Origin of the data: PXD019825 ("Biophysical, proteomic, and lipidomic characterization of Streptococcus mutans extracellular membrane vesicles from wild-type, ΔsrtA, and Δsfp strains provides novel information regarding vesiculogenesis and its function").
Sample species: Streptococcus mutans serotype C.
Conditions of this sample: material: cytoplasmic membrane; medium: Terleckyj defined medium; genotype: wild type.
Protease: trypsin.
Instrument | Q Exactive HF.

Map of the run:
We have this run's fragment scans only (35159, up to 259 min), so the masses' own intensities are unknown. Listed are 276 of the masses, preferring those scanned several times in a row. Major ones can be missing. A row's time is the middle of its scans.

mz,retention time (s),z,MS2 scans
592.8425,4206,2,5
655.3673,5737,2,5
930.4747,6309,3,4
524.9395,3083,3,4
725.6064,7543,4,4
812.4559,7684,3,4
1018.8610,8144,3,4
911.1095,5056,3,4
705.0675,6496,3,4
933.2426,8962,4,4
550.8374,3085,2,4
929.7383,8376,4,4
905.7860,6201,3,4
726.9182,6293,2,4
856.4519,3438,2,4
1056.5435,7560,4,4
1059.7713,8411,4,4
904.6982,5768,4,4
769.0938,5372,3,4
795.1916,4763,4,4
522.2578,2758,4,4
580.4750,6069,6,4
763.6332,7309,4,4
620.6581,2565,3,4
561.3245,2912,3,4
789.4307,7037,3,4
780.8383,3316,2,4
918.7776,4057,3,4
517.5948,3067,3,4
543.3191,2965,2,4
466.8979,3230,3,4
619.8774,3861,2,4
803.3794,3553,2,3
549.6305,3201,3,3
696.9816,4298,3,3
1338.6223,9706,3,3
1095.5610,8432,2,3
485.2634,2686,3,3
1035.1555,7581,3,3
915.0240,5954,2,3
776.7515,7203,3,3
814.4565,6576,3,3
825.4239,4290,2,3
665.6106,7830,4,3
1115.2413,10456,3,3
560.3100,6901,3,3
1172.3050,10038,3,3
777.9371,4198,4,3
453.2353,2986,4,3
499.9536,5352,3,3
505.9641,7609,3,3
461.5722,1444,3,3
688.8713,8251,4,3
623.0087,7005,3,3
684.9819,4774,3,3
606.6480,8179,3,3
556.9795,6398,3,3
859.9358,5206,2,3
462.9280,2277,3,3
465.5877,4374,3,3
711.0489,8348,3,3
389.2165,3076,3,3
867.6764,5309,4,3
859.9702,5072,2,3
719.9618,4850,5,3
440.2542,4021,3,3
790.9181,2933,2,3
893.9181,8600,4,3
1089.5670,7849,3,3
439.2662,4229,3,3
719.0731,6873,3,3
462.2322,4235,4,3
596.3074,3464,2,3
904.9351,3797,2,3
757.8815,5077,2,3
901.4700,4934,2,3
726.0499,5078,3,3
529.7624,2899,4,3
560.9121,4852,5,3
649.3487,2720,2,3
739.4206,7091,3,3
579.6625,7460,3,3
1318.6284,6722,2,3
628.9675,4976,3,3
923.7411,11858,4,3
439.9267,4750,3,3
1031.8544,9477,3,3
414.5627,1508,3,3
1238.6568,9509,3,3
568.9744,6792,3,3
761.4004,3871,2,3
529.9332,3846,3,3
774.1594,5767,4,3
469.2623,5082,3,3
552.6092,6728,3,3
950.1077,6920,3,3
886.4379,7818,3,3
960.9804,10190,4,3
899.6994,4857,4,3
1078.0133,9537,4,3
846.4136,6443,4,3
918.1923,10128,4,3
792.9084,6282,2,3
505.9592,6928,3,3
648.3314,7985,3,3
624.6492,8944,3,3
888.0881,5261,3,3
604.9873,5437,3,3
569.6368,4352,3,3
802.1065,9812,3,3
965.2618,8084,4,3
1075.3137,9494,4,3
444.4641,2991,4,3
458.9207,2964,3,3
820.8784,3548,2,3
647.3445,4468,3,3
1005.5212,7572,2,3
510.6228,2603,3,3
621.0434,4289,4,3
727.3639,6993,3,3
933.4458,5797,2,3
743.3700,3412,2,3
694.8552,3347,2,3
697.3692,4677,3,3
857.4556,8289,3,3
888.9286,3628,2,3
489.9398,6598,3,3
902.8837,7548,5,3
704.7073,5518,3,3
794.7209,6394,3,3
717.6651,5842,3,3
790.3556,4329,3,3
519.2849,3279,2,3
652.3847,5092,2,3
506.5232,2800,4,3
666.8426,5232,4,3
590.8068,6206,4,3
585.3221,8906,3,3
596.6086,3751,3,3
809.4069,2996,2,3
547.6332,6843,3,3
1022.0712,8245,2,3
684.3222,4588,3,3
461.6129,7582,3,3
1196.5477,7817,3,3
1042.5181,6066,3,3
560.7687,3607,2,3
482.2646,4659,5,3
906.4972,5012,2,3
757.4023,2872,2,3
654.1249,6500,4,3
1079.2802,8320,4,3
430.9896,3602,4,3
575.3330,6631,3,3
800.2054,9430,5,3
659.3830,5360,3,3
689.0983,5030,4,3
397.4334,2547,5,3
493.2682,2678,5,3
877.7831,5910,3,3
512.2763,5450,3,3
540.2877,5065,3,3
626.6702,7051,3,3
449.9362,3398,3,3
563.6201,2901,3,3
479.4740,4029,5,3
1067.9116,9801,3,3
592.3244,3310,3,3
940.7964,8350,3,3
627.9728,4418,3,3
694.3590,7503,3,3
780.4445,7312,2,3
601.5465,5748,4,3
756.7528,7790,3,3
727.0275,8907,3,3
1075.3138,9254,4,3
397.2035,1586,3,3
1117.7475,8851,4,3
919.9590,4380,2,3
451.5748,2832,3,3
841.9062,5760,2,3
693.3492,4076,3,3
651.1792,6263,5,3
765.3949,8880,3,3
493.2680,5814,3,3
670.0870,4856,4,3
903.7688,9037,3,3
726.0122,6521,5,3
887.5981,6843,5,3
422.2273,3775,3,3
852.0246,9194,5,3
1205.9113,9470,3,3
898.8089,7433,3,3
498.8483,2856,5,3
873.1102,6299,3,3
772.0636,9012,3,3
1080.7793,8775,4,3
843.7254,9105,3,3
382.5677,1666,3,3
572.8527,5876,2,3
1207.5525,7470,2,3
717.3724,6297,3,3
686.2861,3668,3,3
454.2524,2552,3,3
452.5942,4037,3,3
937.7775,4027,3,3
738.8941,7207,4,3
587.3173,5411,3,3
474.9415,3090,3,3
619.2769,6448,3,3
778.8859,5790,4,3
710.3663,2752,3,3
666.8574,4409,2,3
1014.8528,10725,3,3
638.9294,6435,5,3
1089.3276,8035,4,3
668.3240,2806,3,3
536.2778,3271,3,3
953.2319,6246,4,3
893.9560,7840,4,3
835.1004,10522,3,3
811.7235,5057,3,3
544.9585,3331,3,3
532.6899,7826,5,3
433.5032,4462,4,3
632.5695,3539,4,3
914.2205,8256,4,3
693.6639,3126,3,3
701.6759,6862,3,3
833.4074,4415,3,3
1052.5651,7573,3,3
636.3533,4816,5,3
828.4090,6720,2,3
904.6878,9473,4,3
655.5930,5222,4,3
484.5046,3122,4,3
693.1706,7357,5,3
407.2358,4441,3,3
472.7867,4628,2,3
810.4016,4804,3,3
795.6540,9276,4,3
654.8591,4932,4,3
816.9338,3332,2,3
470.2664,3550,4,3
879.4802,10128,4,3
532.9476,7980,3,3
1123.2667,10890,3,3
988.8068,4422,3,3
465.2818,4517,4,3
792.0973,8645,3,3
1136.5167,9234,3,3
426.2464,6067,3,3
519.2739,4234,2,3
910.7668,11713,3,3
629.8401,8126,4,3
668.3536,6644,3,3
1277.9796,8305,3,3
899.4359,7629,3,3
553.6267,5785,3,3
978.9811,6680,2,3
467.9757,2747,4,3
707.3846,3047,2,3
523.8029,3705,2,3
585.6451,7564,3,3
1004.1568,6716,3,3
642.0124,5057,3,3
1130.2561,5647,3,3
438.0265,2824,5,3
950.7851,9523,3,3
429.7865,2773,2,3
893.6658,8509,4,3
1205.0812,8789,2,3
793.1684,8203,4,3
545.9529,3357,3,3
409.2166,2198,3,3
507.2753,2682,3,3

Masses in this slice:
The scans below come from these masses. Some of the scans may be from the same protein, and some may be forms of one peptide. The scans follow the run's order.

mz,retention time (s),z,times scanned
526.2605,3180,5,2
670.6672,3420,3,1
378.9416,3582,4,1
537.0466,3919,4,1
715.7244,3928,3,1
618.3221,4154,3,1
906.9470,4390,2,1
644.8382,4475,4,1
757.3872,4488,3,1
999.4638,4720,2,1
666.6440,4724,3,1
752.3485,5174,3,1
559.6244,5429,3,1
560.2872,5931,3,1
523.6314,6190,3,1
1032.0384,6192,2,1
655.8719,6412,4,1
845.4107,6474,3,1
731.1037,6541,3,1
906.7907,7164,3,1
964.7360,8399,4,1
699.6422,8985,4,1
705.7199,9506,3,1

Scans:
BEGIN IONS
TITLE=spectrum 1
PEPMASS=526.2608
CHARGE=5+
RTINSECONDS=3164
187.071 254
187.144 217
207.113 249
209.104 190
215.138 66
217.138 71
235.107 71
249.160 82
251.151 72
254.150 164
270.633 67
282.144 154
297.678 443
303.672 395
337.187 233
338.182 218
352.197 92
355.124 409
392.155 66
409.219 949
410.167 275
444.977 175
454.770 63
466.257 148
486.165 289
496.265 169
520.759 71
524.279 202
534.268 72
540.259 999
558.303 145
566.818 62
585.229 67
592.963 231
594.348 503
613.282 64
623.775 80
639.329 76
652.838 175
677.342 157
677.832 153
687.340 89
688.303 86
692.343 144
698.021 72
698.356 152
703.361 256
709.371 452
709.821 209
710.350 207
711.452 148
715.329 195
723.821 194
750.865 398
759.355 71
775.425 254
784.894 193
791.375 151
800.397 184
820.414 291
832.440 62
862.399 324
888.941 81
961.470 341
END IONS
Top hit: unidentified

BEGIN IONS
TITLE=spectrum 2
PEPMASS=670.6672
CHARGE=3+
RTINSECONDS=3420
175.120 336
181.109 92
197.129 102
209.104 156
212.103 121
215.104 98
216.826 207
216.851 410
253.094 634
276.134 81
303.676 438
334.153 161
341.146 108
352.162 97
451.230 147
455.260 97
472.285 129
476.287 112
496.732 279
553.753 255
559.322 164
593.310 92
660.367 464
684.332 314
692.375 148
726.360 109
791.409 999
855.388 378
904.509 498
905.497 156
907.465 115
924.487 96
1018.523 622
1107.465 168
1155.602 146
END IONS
Top hit: HDVVFQEHNIMTSPLSR, 99%
Source protein: Global transcriptional regulator Spx (spx, Q8DU17)
Ion assignments: y_1 175.120 | int(DV) 215.104 | b_2 253.094 | int(FQ) 276.134 | b_3-H2O 334.153 | b_3 352.162 | b_4 451.230 | y_4-NH3 455.260 | y_4 472.285 | b_8 2+ 496.732 | b_9 2+ 553.753 | y_5 559.322 | y_6 660.367 | b_6 726.360 | y_7 791.409 | b_7 855.388 | y_8 904.509 | y_9 1018.523 | y_10 1155.602

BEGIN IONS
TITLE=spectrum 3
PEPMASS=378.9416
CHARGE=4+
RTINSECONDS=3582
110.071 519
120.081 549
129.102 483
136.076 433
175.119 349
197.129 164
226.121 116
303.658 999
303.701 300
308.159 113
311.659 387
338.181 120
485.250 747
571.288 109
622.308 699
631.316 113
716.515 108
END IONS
Top hit: EEIDKYIHFYR, 99%
Source protein: Glycerol dehydrogenase (gldA, Q8DVJ3)
Ion assignments: imm H 110.071 | imm F 120.081 | imm Y 136.076 | y_1 175.119 | y_4 2+ 311.659 | y_2 338.181 | y_3 485.250 | y_8 2+ 571.288 | y_4 622.308

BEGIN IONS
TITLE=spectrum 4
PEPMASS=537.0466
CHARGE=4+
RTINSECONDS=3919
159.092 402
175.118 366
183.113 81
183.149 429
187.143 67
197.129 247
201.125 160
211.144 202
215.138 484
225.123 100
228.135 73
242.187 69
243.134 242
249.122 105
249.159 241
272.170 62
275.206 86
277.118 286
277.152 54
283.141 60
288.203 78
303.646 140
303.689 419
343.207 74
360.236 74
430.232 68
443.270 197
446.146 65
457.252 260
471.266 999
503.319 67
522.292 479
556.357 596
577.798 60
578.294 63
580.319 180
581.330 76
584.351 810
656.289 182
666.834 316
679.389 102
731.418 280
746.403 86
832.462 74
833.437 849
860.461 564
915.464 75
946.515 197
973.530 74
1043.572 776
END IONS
Top hit: SRVQIFELEPLSNEDIKK, 99%
Source protein: Replication-associated recombination protein A (IGS65_007070, A0AAX1K137)
Ion assignments: int(LS-H2O) 183.113 | int(PL-CO) 183.149 | int(LS) 201.125 | int(PL) 211.144 | int(EL-CO) 215.138 | int(EL-H2O) 225.123 | int(VQ) 228.135 | int(IK) 242.187 | int(EL) 243.134 | int(FE-CO) 249.122 | y_2 275.206 | int(FE) 277.118 | b_3 343.207 | a_4 443.270 | b_4 471.266 | y_4 503.319 | y_9 2+ 522.292 | a_5 556.357 | y_10-H2O 2+ 577.798 | y_10-NH3 2+ 578.294 | b_5 584.351 | int(PLSNED) 656.289 | b_6 731.418 | y_6 746.403 | a_7 832.462 | y_7 833.437 | b_7 860.461 | y_8 946.515 | b_8 973.530 | y_9 1043.572

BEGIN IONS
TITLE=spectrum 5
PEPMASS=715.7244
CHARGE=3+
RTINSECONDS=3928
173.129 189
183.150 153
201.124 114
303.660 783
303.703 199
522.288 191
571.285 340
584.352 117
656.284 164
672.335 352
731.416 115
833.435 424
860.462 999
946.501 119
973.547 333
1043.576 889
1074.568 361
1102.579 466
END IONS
The same neutral mass as scan 4, at another charge and at about the same time. Recurring here: scan 4's b_5, b_6, b_7, b_8, y_7, y_9 and y_9 2+.
Top hit: SRVQIFELEPLSNEDIKK, 90%
Source protein: Replication-associated recombination protein A (IGS65_007070, A0AAX1K137)
Ion assignments: int(LS-CO) 173.129 | int(LS) 201.124 | y_9 2+ 522.288 | b_5 584.352 | int(PLSNED) 656.284 | b_6 731.416 | y_7 833.435 | b_7 860.462 | b_8 973.547 | y_9 1043.576 | b_9 1102.579

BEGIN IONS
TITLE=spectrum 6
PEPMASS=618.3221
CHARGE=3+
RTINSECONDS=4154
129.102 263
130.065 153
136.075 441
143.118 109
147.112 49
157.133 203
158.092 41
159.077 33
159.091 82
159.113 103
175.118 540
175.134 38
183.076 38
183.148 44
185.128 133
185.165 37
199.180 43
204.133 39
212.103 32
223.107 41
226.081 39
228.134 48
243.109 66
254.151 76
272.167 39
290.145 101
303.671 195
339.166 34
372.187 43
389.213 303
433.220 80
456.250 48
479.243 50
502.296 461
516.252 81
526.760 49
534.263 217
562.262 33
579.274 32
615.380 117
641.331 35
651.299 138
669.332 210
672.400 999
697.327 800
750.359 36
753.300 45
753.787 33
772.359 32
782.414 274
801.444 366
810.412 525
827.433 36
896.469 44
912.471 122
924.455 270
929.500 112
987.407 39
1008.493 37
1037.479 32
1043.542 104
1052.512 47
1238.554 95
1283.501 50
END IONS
Top hit: RFETYLNQEGLIVDR, 99%
Source protein: Glycerol dehydrogenase (gldA, Q8DVJ3)
Ion assignments: imm Y 136.075 | y_1-NH3 158.092 | y_1 175.118 | int(LN) 228.134 | int(NQ) 243.109 | y_2 290.145 | y_3-NH3 372.187 | y_3 389.213 | b_3 433.220 | y_8-H2O 2+ 456.250 | y_4 502.296 | b_4-H2O 516.252 | b_8 2+ 526.760 | b_4 534.263 | y_5 615.380 | a_5 669.332 | y_6 672.400 | b_5 697.327 | b_13 2+ 782.414 | y_7 801.444 | b_6 810.412 | y_8-NH3 912.471 | b_7 924.455 | y_8 929.500 | y_9 1043.542 | b_8 1052.512

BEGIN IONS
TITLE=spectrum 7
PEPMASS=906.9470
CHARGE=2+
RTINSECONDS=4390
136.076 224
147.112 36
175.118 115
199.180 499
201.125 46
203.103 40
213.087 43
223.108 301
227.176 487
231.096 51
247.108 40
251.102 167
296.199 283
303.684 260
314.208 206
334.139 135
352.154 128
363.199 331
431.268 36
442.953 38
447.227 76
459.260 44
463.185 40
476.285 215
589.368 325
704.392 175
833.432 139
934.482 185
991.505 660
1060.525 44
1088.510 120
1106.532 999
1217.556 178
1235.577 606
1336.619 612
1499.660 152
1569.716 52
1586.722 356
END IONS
Top hit: ILSYTEN[Deamidated]GTEDIISTR, 99%
Source protein: Global transcriptional regulator Spx (spx, Q8DU17)
Ion assignments: imm Y 136.076 | y_1 175.118 | a_2 199.180 | int(LS) 201.125 | int(TE-CO) 203.103 | int(TE-H2O) 213.087 | int(SY-CO) 223.108 | b_2 227.176 | int(TE) 231.096 | int(SY) 251.102 | b_3-H2O 296.199 | b_3 314.208 | y_3 363.199 | b_4-H2O 459.260 | y_4 476.285 | y_5 589.368 | y_6 704.392 | y_7 833.432 | y_8 934.482 | y_9 991.505 | y_10-H2O 1088.510 | y_10 1106.532 | y_11-H2O 1217.556 | y_11 1235.577 | y_12 1336.619 | y_13 1499.660 | y_14-NH3 1569.716 | y_14 1586.722

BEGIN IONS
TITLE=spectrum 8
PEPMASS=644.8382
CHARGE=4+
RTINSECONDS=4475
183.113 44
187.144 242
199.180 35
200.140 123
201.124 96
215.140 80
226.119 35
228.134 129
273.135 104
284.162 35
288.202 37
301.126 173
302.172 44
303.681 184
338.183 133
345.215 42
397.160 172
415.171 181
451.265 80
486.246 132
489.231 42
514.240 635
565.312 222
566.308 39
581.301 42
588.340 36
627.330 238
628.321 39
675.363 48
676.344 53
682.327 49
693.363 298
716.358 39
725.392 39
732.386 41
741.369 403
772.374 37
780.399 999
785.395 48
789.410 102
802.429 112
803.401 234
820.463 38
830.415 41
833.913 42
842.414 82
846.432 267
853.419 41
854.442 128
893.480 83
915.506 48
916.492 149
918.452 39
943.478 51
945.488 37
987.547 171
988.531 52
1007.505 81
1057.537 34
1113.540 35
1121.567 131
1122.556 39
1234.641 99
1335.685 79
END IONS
Top hit: HYNVINISGDKTLNNLSQNLYR, 99%
Source protein: UDP-N-acetylglucosamine--N-acetylmuramyl-(pentapeptide) pyrophosphoryl-undecaprenol N-acetylglucosamine transferase (murG, Q8DVE2)
Ion assignments: int(IS-H2O) 183.113 | int(TL-CO) 187.144 | int(IN-CO) 200.140 | int(IS) 201.124 | int(TL) 215.140 | int(IN) 228.134 | a_2 273.135 | b_2 301.126 | y_2 338.183 | b_3-H2O 397.160 | b_3 415.171 | y_3 451.265 | a_4 486.246 | b_4 514.240 | y_4 565.312 | b_5 627.330 | y_5-NH3 676.344 | y_5 693.363 | b_6 741.369 | y_6 780.399 | b_14 2+ 785.395 | b_15-NH3 2+ 833.913 | b_15 2+ 842.414 | y_15-NH3 2+ 853.419 | b_7 854.442 | y_7 893.480 | b_10 1113.540 | y_9 1121.567 | y_10 1234.641 | y_11 1335.685
Probably co-isolated: DFKPDTVIAVGGGSALDAAK/3 at m/z 644.67, with y_7 675.363 | y_8 732.386 | y_9 789.410 | y_10 846.432

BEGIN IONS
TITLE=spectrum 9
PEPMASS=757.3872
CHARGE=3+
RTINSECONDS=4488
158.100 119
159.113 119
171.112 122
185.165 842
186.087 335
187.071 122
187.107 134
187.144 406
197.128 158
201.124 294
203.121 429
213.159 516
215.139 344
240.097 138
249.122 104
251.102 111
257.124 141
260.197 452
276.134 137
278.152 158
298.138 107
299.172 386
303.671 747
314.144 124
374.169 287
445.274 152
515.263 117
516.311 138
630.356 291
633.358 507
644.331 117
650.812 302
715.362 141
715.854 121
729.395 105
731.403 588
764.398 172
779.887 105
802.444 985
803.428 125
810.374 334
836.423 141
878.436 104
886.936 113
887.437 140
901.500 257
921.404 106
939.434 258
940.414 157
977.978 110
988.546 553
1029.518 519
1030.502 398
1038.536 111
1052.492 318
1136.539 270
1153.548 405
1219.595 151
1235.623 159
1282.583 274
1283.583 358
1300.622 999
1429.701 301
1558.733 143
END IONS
Top hit: IGQQATIEGETIHQMPFEIK, 99%
Source protein: Glycerol dehydrogenase (gldA, Q8DVJ3)
Ion assignments: b_2 171.112 | y_2 260.197 | b_3 299.172 | y_8 2+ 515.263 | y_5 633.358 | y_12 2+ 715.362 | y_6 764.398 | y_13 2+ 779.887 | y_14 2+ 836.423 | y_15-NH3 2+ 878.436 | y_15 2+ 886.936 | y_15 2+ M+1 887.437 | y_17-NH3 2+ 977.978 | y_8 1029.518 | y_12 1429.701 | y_13 1558.733

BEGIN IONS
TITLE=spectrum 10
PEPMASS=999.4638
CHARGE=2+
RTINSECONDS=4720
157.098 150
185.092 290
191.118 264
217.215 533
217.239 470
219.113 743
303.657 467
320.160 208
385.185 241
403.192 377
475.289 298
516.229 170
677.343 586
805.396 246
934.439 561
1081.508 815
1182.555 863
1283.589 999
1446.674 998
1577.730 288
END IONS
Top hit: FATTMYTTFEQSDNLTK, 99%
Source protein: UDP-N-acetylglucosamine--N-acetylmuramyl-(pentapeptide) pyrophosphoryl-undecaprenol N-acetylglucosamine transferase (murG, Q8DVE2)
Ion assignments: a_2 191.118 | b_2 219.113 | b_3 320.160 | b_4-H2O 403.192 | y_4 475.289 | y_6 677.343 | y_7 805.396 | y_8 934.439 | y_9 1081.508 | y_10 1182.555 | y_11 1283.589 | y_12 1446.674 | y_13 1577.730

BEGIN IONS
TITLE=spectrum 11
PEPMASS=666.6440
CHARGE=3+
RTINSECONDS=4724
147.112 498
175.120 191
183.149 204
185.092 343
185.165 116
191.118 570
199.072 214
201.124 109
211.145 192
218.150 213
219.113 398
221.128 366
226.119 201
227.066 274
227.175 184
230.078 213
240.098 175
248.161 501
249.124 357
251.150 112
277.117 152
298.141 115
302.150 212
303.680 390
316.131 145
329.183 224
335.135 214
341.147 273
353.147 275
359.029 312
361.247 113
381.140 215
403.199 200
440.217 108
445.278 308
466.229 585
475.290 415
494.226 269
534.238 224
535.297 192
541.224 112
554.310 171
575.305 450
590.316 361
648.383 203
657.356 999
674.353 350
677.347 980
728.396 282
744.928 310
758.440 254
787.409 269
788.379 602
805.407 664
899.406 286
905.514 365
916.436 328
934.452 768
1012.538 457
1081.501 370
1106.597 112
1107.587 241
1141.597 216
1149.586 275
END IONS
Same neutral mass as scan 10, at another charge and at about the same time. The peaks in common include that scan's b_2, y_4, y_6, y_7, y_8 and y_9.
Top hit: FATTMYTTFEQSDNLTK, 99%
Source protein: UDP-N-acetylglucosamine--N-acetylmuramyl-(pentapeptide) pyrophosphoryl-undecaprenol N-acetylglucosamine transferase (murG, Q8DVE2)
Ion assignments: y_1 147.112 | a_2 191.118 | b_2 219.113 | y_2 248.161 | b_3-H2O 302.150 | int(NLT) 329.183 | y_3 361.247 | y_4 475.290 | b_5-H2O 534.238 | y_5 590.316 | y_6 677.347 | y_7-H2O 787.409 | y_7-NH3 788.379 | y_7 805.407 | b_8-H2O 899.406 | y_8-H2O 916.436 | y_8 934.452 | y_9 1081.501
Probably co-isolated: EDGPLIILHGNLAPDGAVAK/3 at m/z 667.37, with y_2 218.150 | y_5 445.278 | y_7 657.356 | y_8 728.396 | y_11 1012.538

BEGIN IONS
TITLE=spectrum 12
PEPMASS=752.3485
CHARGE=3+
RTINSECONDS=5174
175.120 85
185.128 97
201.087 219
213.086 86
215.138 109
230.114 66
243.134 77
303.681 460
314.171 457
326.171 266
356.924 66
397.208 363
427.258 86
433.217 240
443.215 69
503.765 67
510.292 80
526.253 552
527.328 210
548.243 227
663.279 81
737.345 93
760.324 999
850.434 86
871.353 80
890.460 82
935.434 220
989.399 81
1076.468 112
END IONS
Top hit: SAYNSLDLAIMSTQPDDNGSR, 90%
Source protein: Replication-associated recombination protein A (IGS65_007070, A0AAX1K137)
Ion assignments: y_1 175.120 | y_4 433.217 | y_5 548.243 | y_6 663.279 | y_7 760.324 | y_8-NH3 871.353 | y_10 1076.468

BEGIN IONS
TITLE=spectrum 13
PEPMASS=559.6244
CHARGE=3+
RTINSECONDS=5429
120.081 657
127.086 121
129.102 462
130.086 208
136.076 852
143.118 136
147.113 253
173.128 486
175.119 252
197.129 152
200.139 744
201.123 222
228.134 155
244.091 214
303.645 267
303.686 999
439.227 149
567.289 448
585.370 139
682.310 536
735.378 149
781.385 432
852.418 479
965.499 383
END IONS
Top hit: AGDVANALLAVDQYTR, 99%
Source protein: Glycerol dehydrogenase (gldA, Q8DVJ3)
Ion assignments: imm Y 136.076 | y_1 175.119 | b_3 244.091 | y_3 439.227 | y_4 567.289 | y_5 682.310 | y_6 781.385 | y_7 852.418 | y_8 965.499

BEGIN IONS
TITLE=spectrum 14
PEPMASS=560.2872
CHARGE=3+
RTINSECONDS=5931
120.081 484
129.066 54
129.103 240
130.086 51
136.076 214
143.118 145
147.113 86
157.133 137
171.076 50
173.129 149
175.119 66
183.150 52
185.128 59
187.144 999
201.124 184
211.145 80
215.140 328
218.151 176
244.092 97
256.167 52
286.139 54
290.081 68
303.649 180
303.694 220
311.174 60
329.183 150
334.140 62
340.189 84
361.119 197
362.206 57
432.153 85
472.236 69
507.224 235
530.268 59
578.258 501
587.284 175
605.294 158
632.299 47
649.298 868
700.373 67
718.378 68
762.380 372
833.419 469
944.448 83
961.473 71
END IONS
Top hit: TLFADGLQALAAC[Carbamidomethyl]EAK, 99%
Source protein: Glycerol dehydrogenase (gldA, Q8DVJ3)
Ion assignments: imm F 120.081 | y_1-H2O 129.103 | y_1-NH3 130.086 | y_1 147.113 | int(AL-CO) 157.133 | int(AL) 185.128 | a_2 187.144 | y_2-NH3 201.124 | b_2 215.140 | y_2 218.151 | int(ADG) 244.092 | int(ALA) 256.167 | int(DGL) 286.139 | int(C[Carbamidomethyl]E) 290.081 | y_3-H2O 329.183 | int(FAD) 334.140 | int(AC[Carbamidomethyl]E) 361.119 | b_3 362.206 | int(AAC[Carbamidomethyl]E) 432.153 | y_9-H2O 2+ 472.236 | y_4 507.224 | b_5-H2O 530.268 | y_5 578.258 | b_6-H2O 587.284 | b_6 605.294 | y_6 649.298 | b_7-H2O 700.373 | b_7 718.378 | y_7 762.380 | y_8 833.419 | y_9-NH3 944.448 | y_9 961.473

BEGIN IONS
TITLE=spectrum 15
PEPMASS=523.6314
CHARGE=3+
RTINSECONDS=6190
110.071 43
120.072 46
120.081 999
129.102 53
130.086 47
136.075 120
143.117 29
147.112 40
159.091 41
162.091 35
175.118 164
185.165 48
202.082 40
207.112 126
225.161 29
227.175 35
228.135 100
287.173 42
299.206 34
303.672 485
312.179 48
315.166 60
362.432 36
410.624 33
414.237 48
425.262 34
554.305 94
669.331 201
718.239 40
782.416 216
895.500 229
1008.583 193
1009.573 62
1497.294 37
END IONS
Top hit: FSGGLVLLLDEIHR, 99%
Source protein: Replication-associated recombination protein A (IGS65_007070, A0AAX1K137)
Ion assignments: imm H 110.071 | imm F 120.081 | y_1 175.118 | int(SGG) 202.082 | a_2 207.112 | int(LL) 227.175 | int(GGL) 228.135 | y_2 312.179 | int(SGGL) 315.166 | y_3 425.262 | y_4 554.305 | y_5 669.331 | y_6 782.416 | y_7 895.500 | y_8 1008.583

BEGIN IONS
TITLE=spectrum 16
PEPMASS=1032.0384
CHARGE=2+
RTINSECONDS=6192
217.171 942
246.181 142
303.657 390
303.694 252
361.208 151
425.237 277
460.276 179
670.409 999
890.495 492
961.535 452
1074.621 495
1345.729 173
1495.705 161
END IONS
Top hit: FEDVINLDRADIDSVLTK, 60%; else something else, 40%
Source protein: Uncharacterized protein (SMU_1453c, Q8DTA5), if the peptide is right
Ion assignments: y_8 890.495 | y_9 961.535 | y_12 1345.729

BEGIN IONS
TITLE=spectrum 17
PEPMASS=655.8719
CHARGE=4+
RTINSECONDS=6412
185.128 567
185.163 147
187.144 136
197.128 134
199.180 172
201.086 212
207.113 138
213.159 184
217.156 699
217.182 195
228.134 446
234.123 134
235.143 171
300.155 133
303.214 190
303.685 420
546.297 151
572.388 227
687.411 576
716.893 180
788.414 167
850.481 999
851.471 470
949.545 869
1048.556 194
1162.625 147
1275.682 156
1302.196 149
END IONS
Top hit: AIINLGSHPILLTDNVVYDIVGKR, 90%
Source protein: Glycerol dehydrogenase (gldA, Q8DVJ3)
Ion assignments: b_2 185.128 | int(IV-CO) 185.163 | int(IV) 213.159 | int(IN) 228.134 | y_2 303.214 | y_5 572.388 | y_6 687.411 | y_7 850.481 | y_8 949.545

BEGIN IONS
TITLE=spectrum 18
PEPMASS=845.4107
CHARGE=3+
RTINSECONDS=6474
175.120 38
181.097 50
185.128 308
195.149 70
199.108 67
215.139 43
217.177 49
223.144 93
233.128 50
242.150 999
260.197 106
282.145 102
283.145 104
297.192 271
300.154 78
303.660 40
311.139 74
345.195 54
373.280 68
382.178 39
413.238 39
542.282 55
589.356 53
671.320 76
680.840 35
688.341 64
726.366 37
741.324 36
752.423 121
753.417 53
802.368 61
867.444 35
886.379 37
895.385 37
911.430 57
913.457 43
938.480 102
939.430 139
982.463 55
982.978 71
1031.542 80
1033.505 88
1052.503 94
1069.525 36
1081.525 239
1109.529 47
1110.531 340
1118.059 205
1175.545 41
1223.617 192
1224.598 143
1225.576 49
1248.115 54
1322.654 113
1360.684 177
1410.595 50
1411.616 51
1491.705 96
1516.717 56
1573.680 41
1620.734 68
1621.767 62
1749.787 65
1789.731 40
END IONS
Top hit: AIGMPTTLEEMHLGDADYSELLK, 99%
Source protein: Glycerol dehydrogenase (gldA, Q8DVJ3)
Ion assignments: int(PT-H2O) 181.097 | b_2 185.128 | int(PT) 199.108 | int(TL) 215.139 | b_3 242.150 | y_2 260.197 | int(PTT-H2O) 282.145 | int(PTT) 300.154 | y_3 373.280 | int(PTTL) 413.238 | int(PTTLE) 542.282 | y_5 589.356 | int(PTTLEE) 671.320 | y_12 2+ 680.840 | y_6 752.423 | y_14-NH3 2+ 802.368 | y_7 867.444 | y_8 938.480 | y_17 2+ 982.463 | y_19 2+ 1081.525 | y_10 1110.531 | y_21 2+ 1175.545 | y_11 1223.617 | y_12 1360.684 | y_13 1491.705 | y_14 1620.734 | y_15 1749.787

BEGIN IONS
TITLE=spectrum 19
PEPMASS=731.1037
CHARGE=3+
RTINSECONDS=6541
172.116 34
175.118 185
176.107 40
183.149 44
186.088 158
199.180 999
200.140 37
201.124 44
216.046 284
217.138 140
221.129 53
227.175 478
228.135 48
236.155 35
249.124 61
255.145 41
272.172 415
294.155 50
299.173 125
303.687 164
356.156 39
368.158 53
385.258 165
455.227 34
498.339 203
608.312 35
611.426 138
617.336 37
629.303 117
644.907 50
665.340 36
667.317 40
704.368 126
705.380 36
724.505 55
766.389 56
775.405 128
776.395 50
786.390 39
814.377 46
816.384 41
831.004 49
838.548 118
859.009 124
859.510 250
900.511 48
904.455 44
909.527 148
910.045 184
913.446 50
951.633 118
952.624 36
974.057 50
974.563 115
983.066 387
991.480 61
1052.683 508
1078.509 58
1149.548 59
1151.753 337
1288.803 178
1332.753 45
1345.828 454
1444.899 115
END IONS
Top hit: IIFTGGGTVGHVTLNLLLIPR, 99%
Source protein: UDP-N-acetylglucosamine--N-acetylmuramyl-(pentapeptide) pyrophosphoryl-undecaprenol N-acetylglucosamine transferase (murG, Q8DVE2)
Ion assignments: y_1 175.118 | a_2 199.180 | int(LN-CO) 200.140 | int(TV) 201.124 | int(FT-CO) 221.129 | b_2 227.175 | int(LN) 228.135 | int(FT) 249.124 | y_2-NH3 255.145 | y_2 272.172 | int(VGH) 294.155 | y_3 385.258 | y_4 498.339 | y_5 611.426 | y_11 2+ 644.907 | y_6 724.505 | y_7 838.548 | y_17 2+ 859.009 | y_17 2+ M+1 859.510 | y_18 2+ 909.527 | y_8 951.633 | y_19-H2O 2+ 974.057 | y_19-NH3 2+ 974.563 | y_19 2+ 983.066 | y_9 1052.683 | y_10 1151.753 | y_11 1288.803 | y_12 1345.828 | y_13 1444.899

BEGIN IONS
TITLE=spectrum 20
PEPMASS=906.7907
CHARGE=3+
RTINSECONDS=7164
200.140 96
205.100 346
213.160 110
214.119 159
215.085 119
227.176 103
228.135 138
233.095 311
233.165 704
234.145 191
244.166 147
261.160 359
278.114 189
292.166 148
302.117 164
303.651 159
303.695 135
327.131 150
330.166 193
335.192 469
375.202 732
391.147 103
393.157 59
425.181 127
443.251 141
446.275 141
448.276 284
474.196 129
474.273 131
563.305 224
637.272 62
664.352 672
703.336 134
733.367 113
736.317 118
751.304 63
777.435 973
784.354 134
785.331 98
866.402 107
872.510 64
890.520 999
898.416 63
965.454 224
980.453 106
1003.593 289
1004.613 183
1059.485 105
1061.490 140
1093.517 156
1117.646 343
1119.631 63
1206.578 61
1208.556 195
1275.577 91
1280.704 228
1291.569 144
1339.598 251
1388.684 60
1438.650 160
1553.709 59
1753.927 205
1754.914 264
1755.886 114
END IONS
Top hit: MTSSSEIKTPNDFYNLLLTDITSK, 99%
Source protein: UDP-N-acetylglucosamine--N-acetylmuramyl-(pentapeptide) pyrophosphoryl-undecaprenol N-acetylglucosamine transferase (murG, Q8DVE2)
Ion assignments: int(NL-CO) 200.140 | a_2 205.100 | b_2-H2O 215.085 | int(LL) 227.176 | int(NL) 228.135 | b_2 233.095 | y_2 234.145 | int(YN) 278.114 | b_3-H2O 302.117 | int(PND) 327.131 | int(SEI) 330.166 | y_3 335.192 | int(SSSE) 391.147 | int(FYN) 425.181 | int(LLTD) 443.251 | y_4 448.276 | int(PNDF) 474.196 | y_5 563.305 | y_6 664.352 | b_7 736.317 | int(PNDFYN) 751.304 | y_7 777.435 | y_8-H2O 872.510 | y_8 890.520 | b_9 965.454 | y_9 1003.593 | y_10 1117.646 | y_11 1280.704 | b_12 1291.569 | b_13 1438.650

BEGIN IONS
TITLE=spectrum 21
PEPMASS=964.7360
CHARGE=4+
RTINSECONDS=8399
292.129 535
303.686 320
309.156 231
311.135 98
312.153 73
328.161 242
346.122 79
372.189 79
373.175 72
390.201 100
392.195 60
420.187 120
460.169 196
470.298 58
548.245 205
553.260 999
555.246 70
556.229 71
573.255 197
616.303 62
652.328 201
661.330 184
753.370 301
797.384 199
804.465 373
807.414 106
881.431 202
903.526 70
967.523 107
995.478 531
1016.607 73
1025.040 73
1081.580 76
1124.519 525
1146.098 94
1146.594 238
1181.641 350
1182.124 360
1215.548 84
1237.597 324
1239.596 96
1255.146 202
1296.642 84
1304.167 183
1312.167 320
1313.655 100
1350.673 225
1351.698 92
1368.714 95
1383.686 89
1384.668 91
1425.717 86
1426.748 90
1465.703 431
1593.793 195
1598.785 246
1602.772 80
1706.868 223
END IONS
Top hit: GYAQQLSEENLNFAELDKVIKDLLENQTVYQDK, 99%
Source protein: UDP-N-acetylglucosamine--N-acetylmuramyl-(pentapeptide) pyrophosphoryl-undecaprenol N-acetylglucosamine transferase (murG, Q8DVE2)
Ion assignments: b_3 292.129 | int(AQQ) 328.161 | int(SEE) 346.122 | y_3-H2O 372.189 | y_3-NH3 373.175 | y_3 390.201 | b_4 420.187 | b_5 548.245 | y_4 553.260 | y_5 652.328 | b_6 661.330 | y_6 753.370 | y_7 881.431 | y_16 2+ 967.523 | y_8 995.478 | y_17 2+ 1025.040 | y_18 2+ 1081.580 | y_9 1124.519 | y_19 2+ 1146.098 | y_19 2+ M+1 1146.594 | y_20 2+ 1181.641 | b_11-H2O 1215.548 | y_10 1237.597 | y_21 2+ 1255.146 | y_22 2+ 1312.167 | y_11 1350.673 | y_23 2+ 1368.714 | y_24 2+ 1425.717 | y_12 1465.703 | y_13 1593.793 | b_28 2+ 1602.772 | y_14 1706.868

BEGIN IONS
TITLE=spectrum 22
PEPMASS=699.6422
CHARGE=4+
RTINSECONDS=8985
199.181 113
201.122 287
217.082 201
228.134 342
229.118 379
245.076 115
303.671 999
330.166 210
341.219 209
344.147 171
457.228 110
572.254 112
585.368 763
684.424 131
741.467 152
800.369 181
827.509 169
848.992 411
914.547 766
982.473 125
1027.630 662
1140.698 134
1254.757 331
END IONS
Top hit: LDIDVDELSVSELINLISKNPSLLR, 90%
Source protein: Global transcriptional regulator Spx (spx, Q8DU17)
Ion assignments: a_2 201.122 | int(SE) 217.082 | int(IN) 228.134 | b_2 229.118 | int(DE) 245.076 | int(ELS) 330.166 | int(LIN) 341.219 | int(DID) 344.147 | b_4 457.228 | y_5 585.368 | y_12 2+ 684.424 | b_7 800.369 | y_7 827.509 | y_15 2+ 848.992 | y_8 914.547 | b_9-H2O 982.473 | y_9 1027.630 | y_10 1140.698 | y_11 1254.757

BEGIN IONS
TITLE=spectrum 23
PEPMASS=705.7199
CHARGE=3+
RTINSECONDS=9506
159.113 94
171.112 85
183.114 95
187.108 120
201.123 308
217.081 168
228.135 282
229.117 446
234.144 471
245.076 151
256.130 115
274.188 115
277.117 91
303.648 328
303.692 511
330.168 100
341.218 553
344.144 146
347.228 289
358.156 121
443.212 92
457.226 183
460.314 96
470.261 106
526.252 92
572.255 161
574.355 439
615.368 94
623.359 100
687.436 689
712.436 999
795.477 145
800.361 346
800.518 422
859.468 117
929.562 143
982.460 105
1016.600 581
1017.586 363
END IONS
Against scan 22, the neutral mass is about 680.40 Da lighter. The peaks in common include scan 22's b_2, b_4 and b_7. Shifted by that mass: scan 22's y_8 to 234.144 (y_2 here), y_9 to 347.228 (y_3 here), y_11 to 574.355 (y_5 here).
Top hit: LDIDVDELSVSELINLISK, 99%
Source protein: Global transcriptional regulator Spx (spx, Q8DU17)
Ion assignments: int(SV-CO) 159.113 | int(SV) 187.108 | a_2 201.123 | int(SE) 217.081 | int(IN) 228.135 | b_2 229.117 | y_2 234.144 | int(DE) 245.076 | int(ELS) 330.168 | int(LIN) 341.218 | int(DID) 344.144 | y_3 347.228 | int(DIDV) 443.212 | b_4 457.226 | y_4 460.314 | int(ELIN) 470.261 | y_5 574.355 | y_6 687.436 | b_7 800.361 | y_7 800.518 | y_8 929.562 | b_9-H2O 982.460 | y_9 1016.600

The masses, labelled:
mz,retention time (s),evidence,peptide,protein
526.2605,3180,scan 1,unassigned,-
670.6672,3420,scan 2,HDVVFQEHNIMTSPLSR,spx
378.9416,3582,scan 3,EEIDKYIHFYR,gldA
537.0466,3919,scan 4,SRVQIFELEPLSNEDIKK,Replication-associated recombination protein A (A0AAX1K137)
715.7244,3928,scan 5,SRVQIFELEPLSNEDIKK,Replication-associated recombination protein A (A0AAX1K137)
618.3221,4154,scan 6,RFETYLNQEGLIVDR,gldA
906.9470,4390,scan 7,ILSYTEN[Deamidated]GTEDIISTR,spx
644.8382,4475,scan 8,HYNVINISGDKTLNNLSQNLYR,murG
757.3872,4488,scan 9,IGQQATIEGETIHQMPFEIK,gldA
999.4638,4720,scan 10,FATTMYTTFEQSDNLTK,murG
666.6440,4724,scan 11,FATTMYTTFEQSDNLTK,murG
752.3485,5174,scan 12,SAYNSLDLAIMSTQPDDNGSR,Replication-associated recombination protein A (A0AAX1K137)
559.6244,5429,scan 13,AGDVANALLAVDQYTR,gldA
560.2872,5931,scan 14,TLFADGLQALAAC[Carbamidomethyl]EAK,gldA
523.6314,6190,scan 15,FSGGLVLLLDEIHR,Replication-associated recombination protein A (A0AAX1K137)
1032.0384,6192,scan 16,FEDVINLDRADIDSVLTK (uncertain),"Uncharacterized protein (Q8DTA5), if the peptide is right"
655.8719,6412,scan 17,AIINLGSHPILLTDNVVYDIVGKR,gldA
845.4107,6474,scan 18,AIGMPTTLEEMHLGDADYSELLK,gldA
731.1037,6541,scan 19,IIFTGGGTVGHVTLNLLLIPR,murG
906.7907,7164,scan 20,MTSSSEIKTPNDFYNLLLTDITSK,murG
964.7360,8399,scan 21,GYAQQLSEENLNFAELDKVIKDLLENQTVYQDK,murG
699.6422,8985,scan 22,LDIDVDELSVSELINLISKNPSLLR,spx
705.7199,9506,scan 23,LDIDVDELSVSELINLISK,spx

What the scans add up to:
- Scans 2, 7, 22 and 23: 4 peptides of Global transcriptional regulator Spx (spx, Q8DU17). These scans cover residues 23-39, 45-60 and 67-91 of its 137 residues.
- Scans 3, 6, 9, 13, 14, 17 and 18: 7 peptides of Glycerol dehydrogenase (gldA, Q8DVJ3). These scans cover residues 24-61, 209-224 and 292-361 of its 364 residues.
- Scans 4, 5, 12 and 15: 3 peptides of Replication-associated recombination protein A (IGS65_007070, A0AAX1K137). These scans cover residues 89-102, 140-157 and 194-214 of its 422 residues.
- Scans 8, 10, 11, 19, 20 and 21: 5 peptides of UDP-N-acetylglucosamine--N-acetylmuramyl-(pentapeptide) pyrophosphoryl-undecaprenol N-acetylglucosamine transferase (murG, Q8DVE2). These scans cover residues 6-26, 140-156, 218-239 and 301-357 of its 361 residues.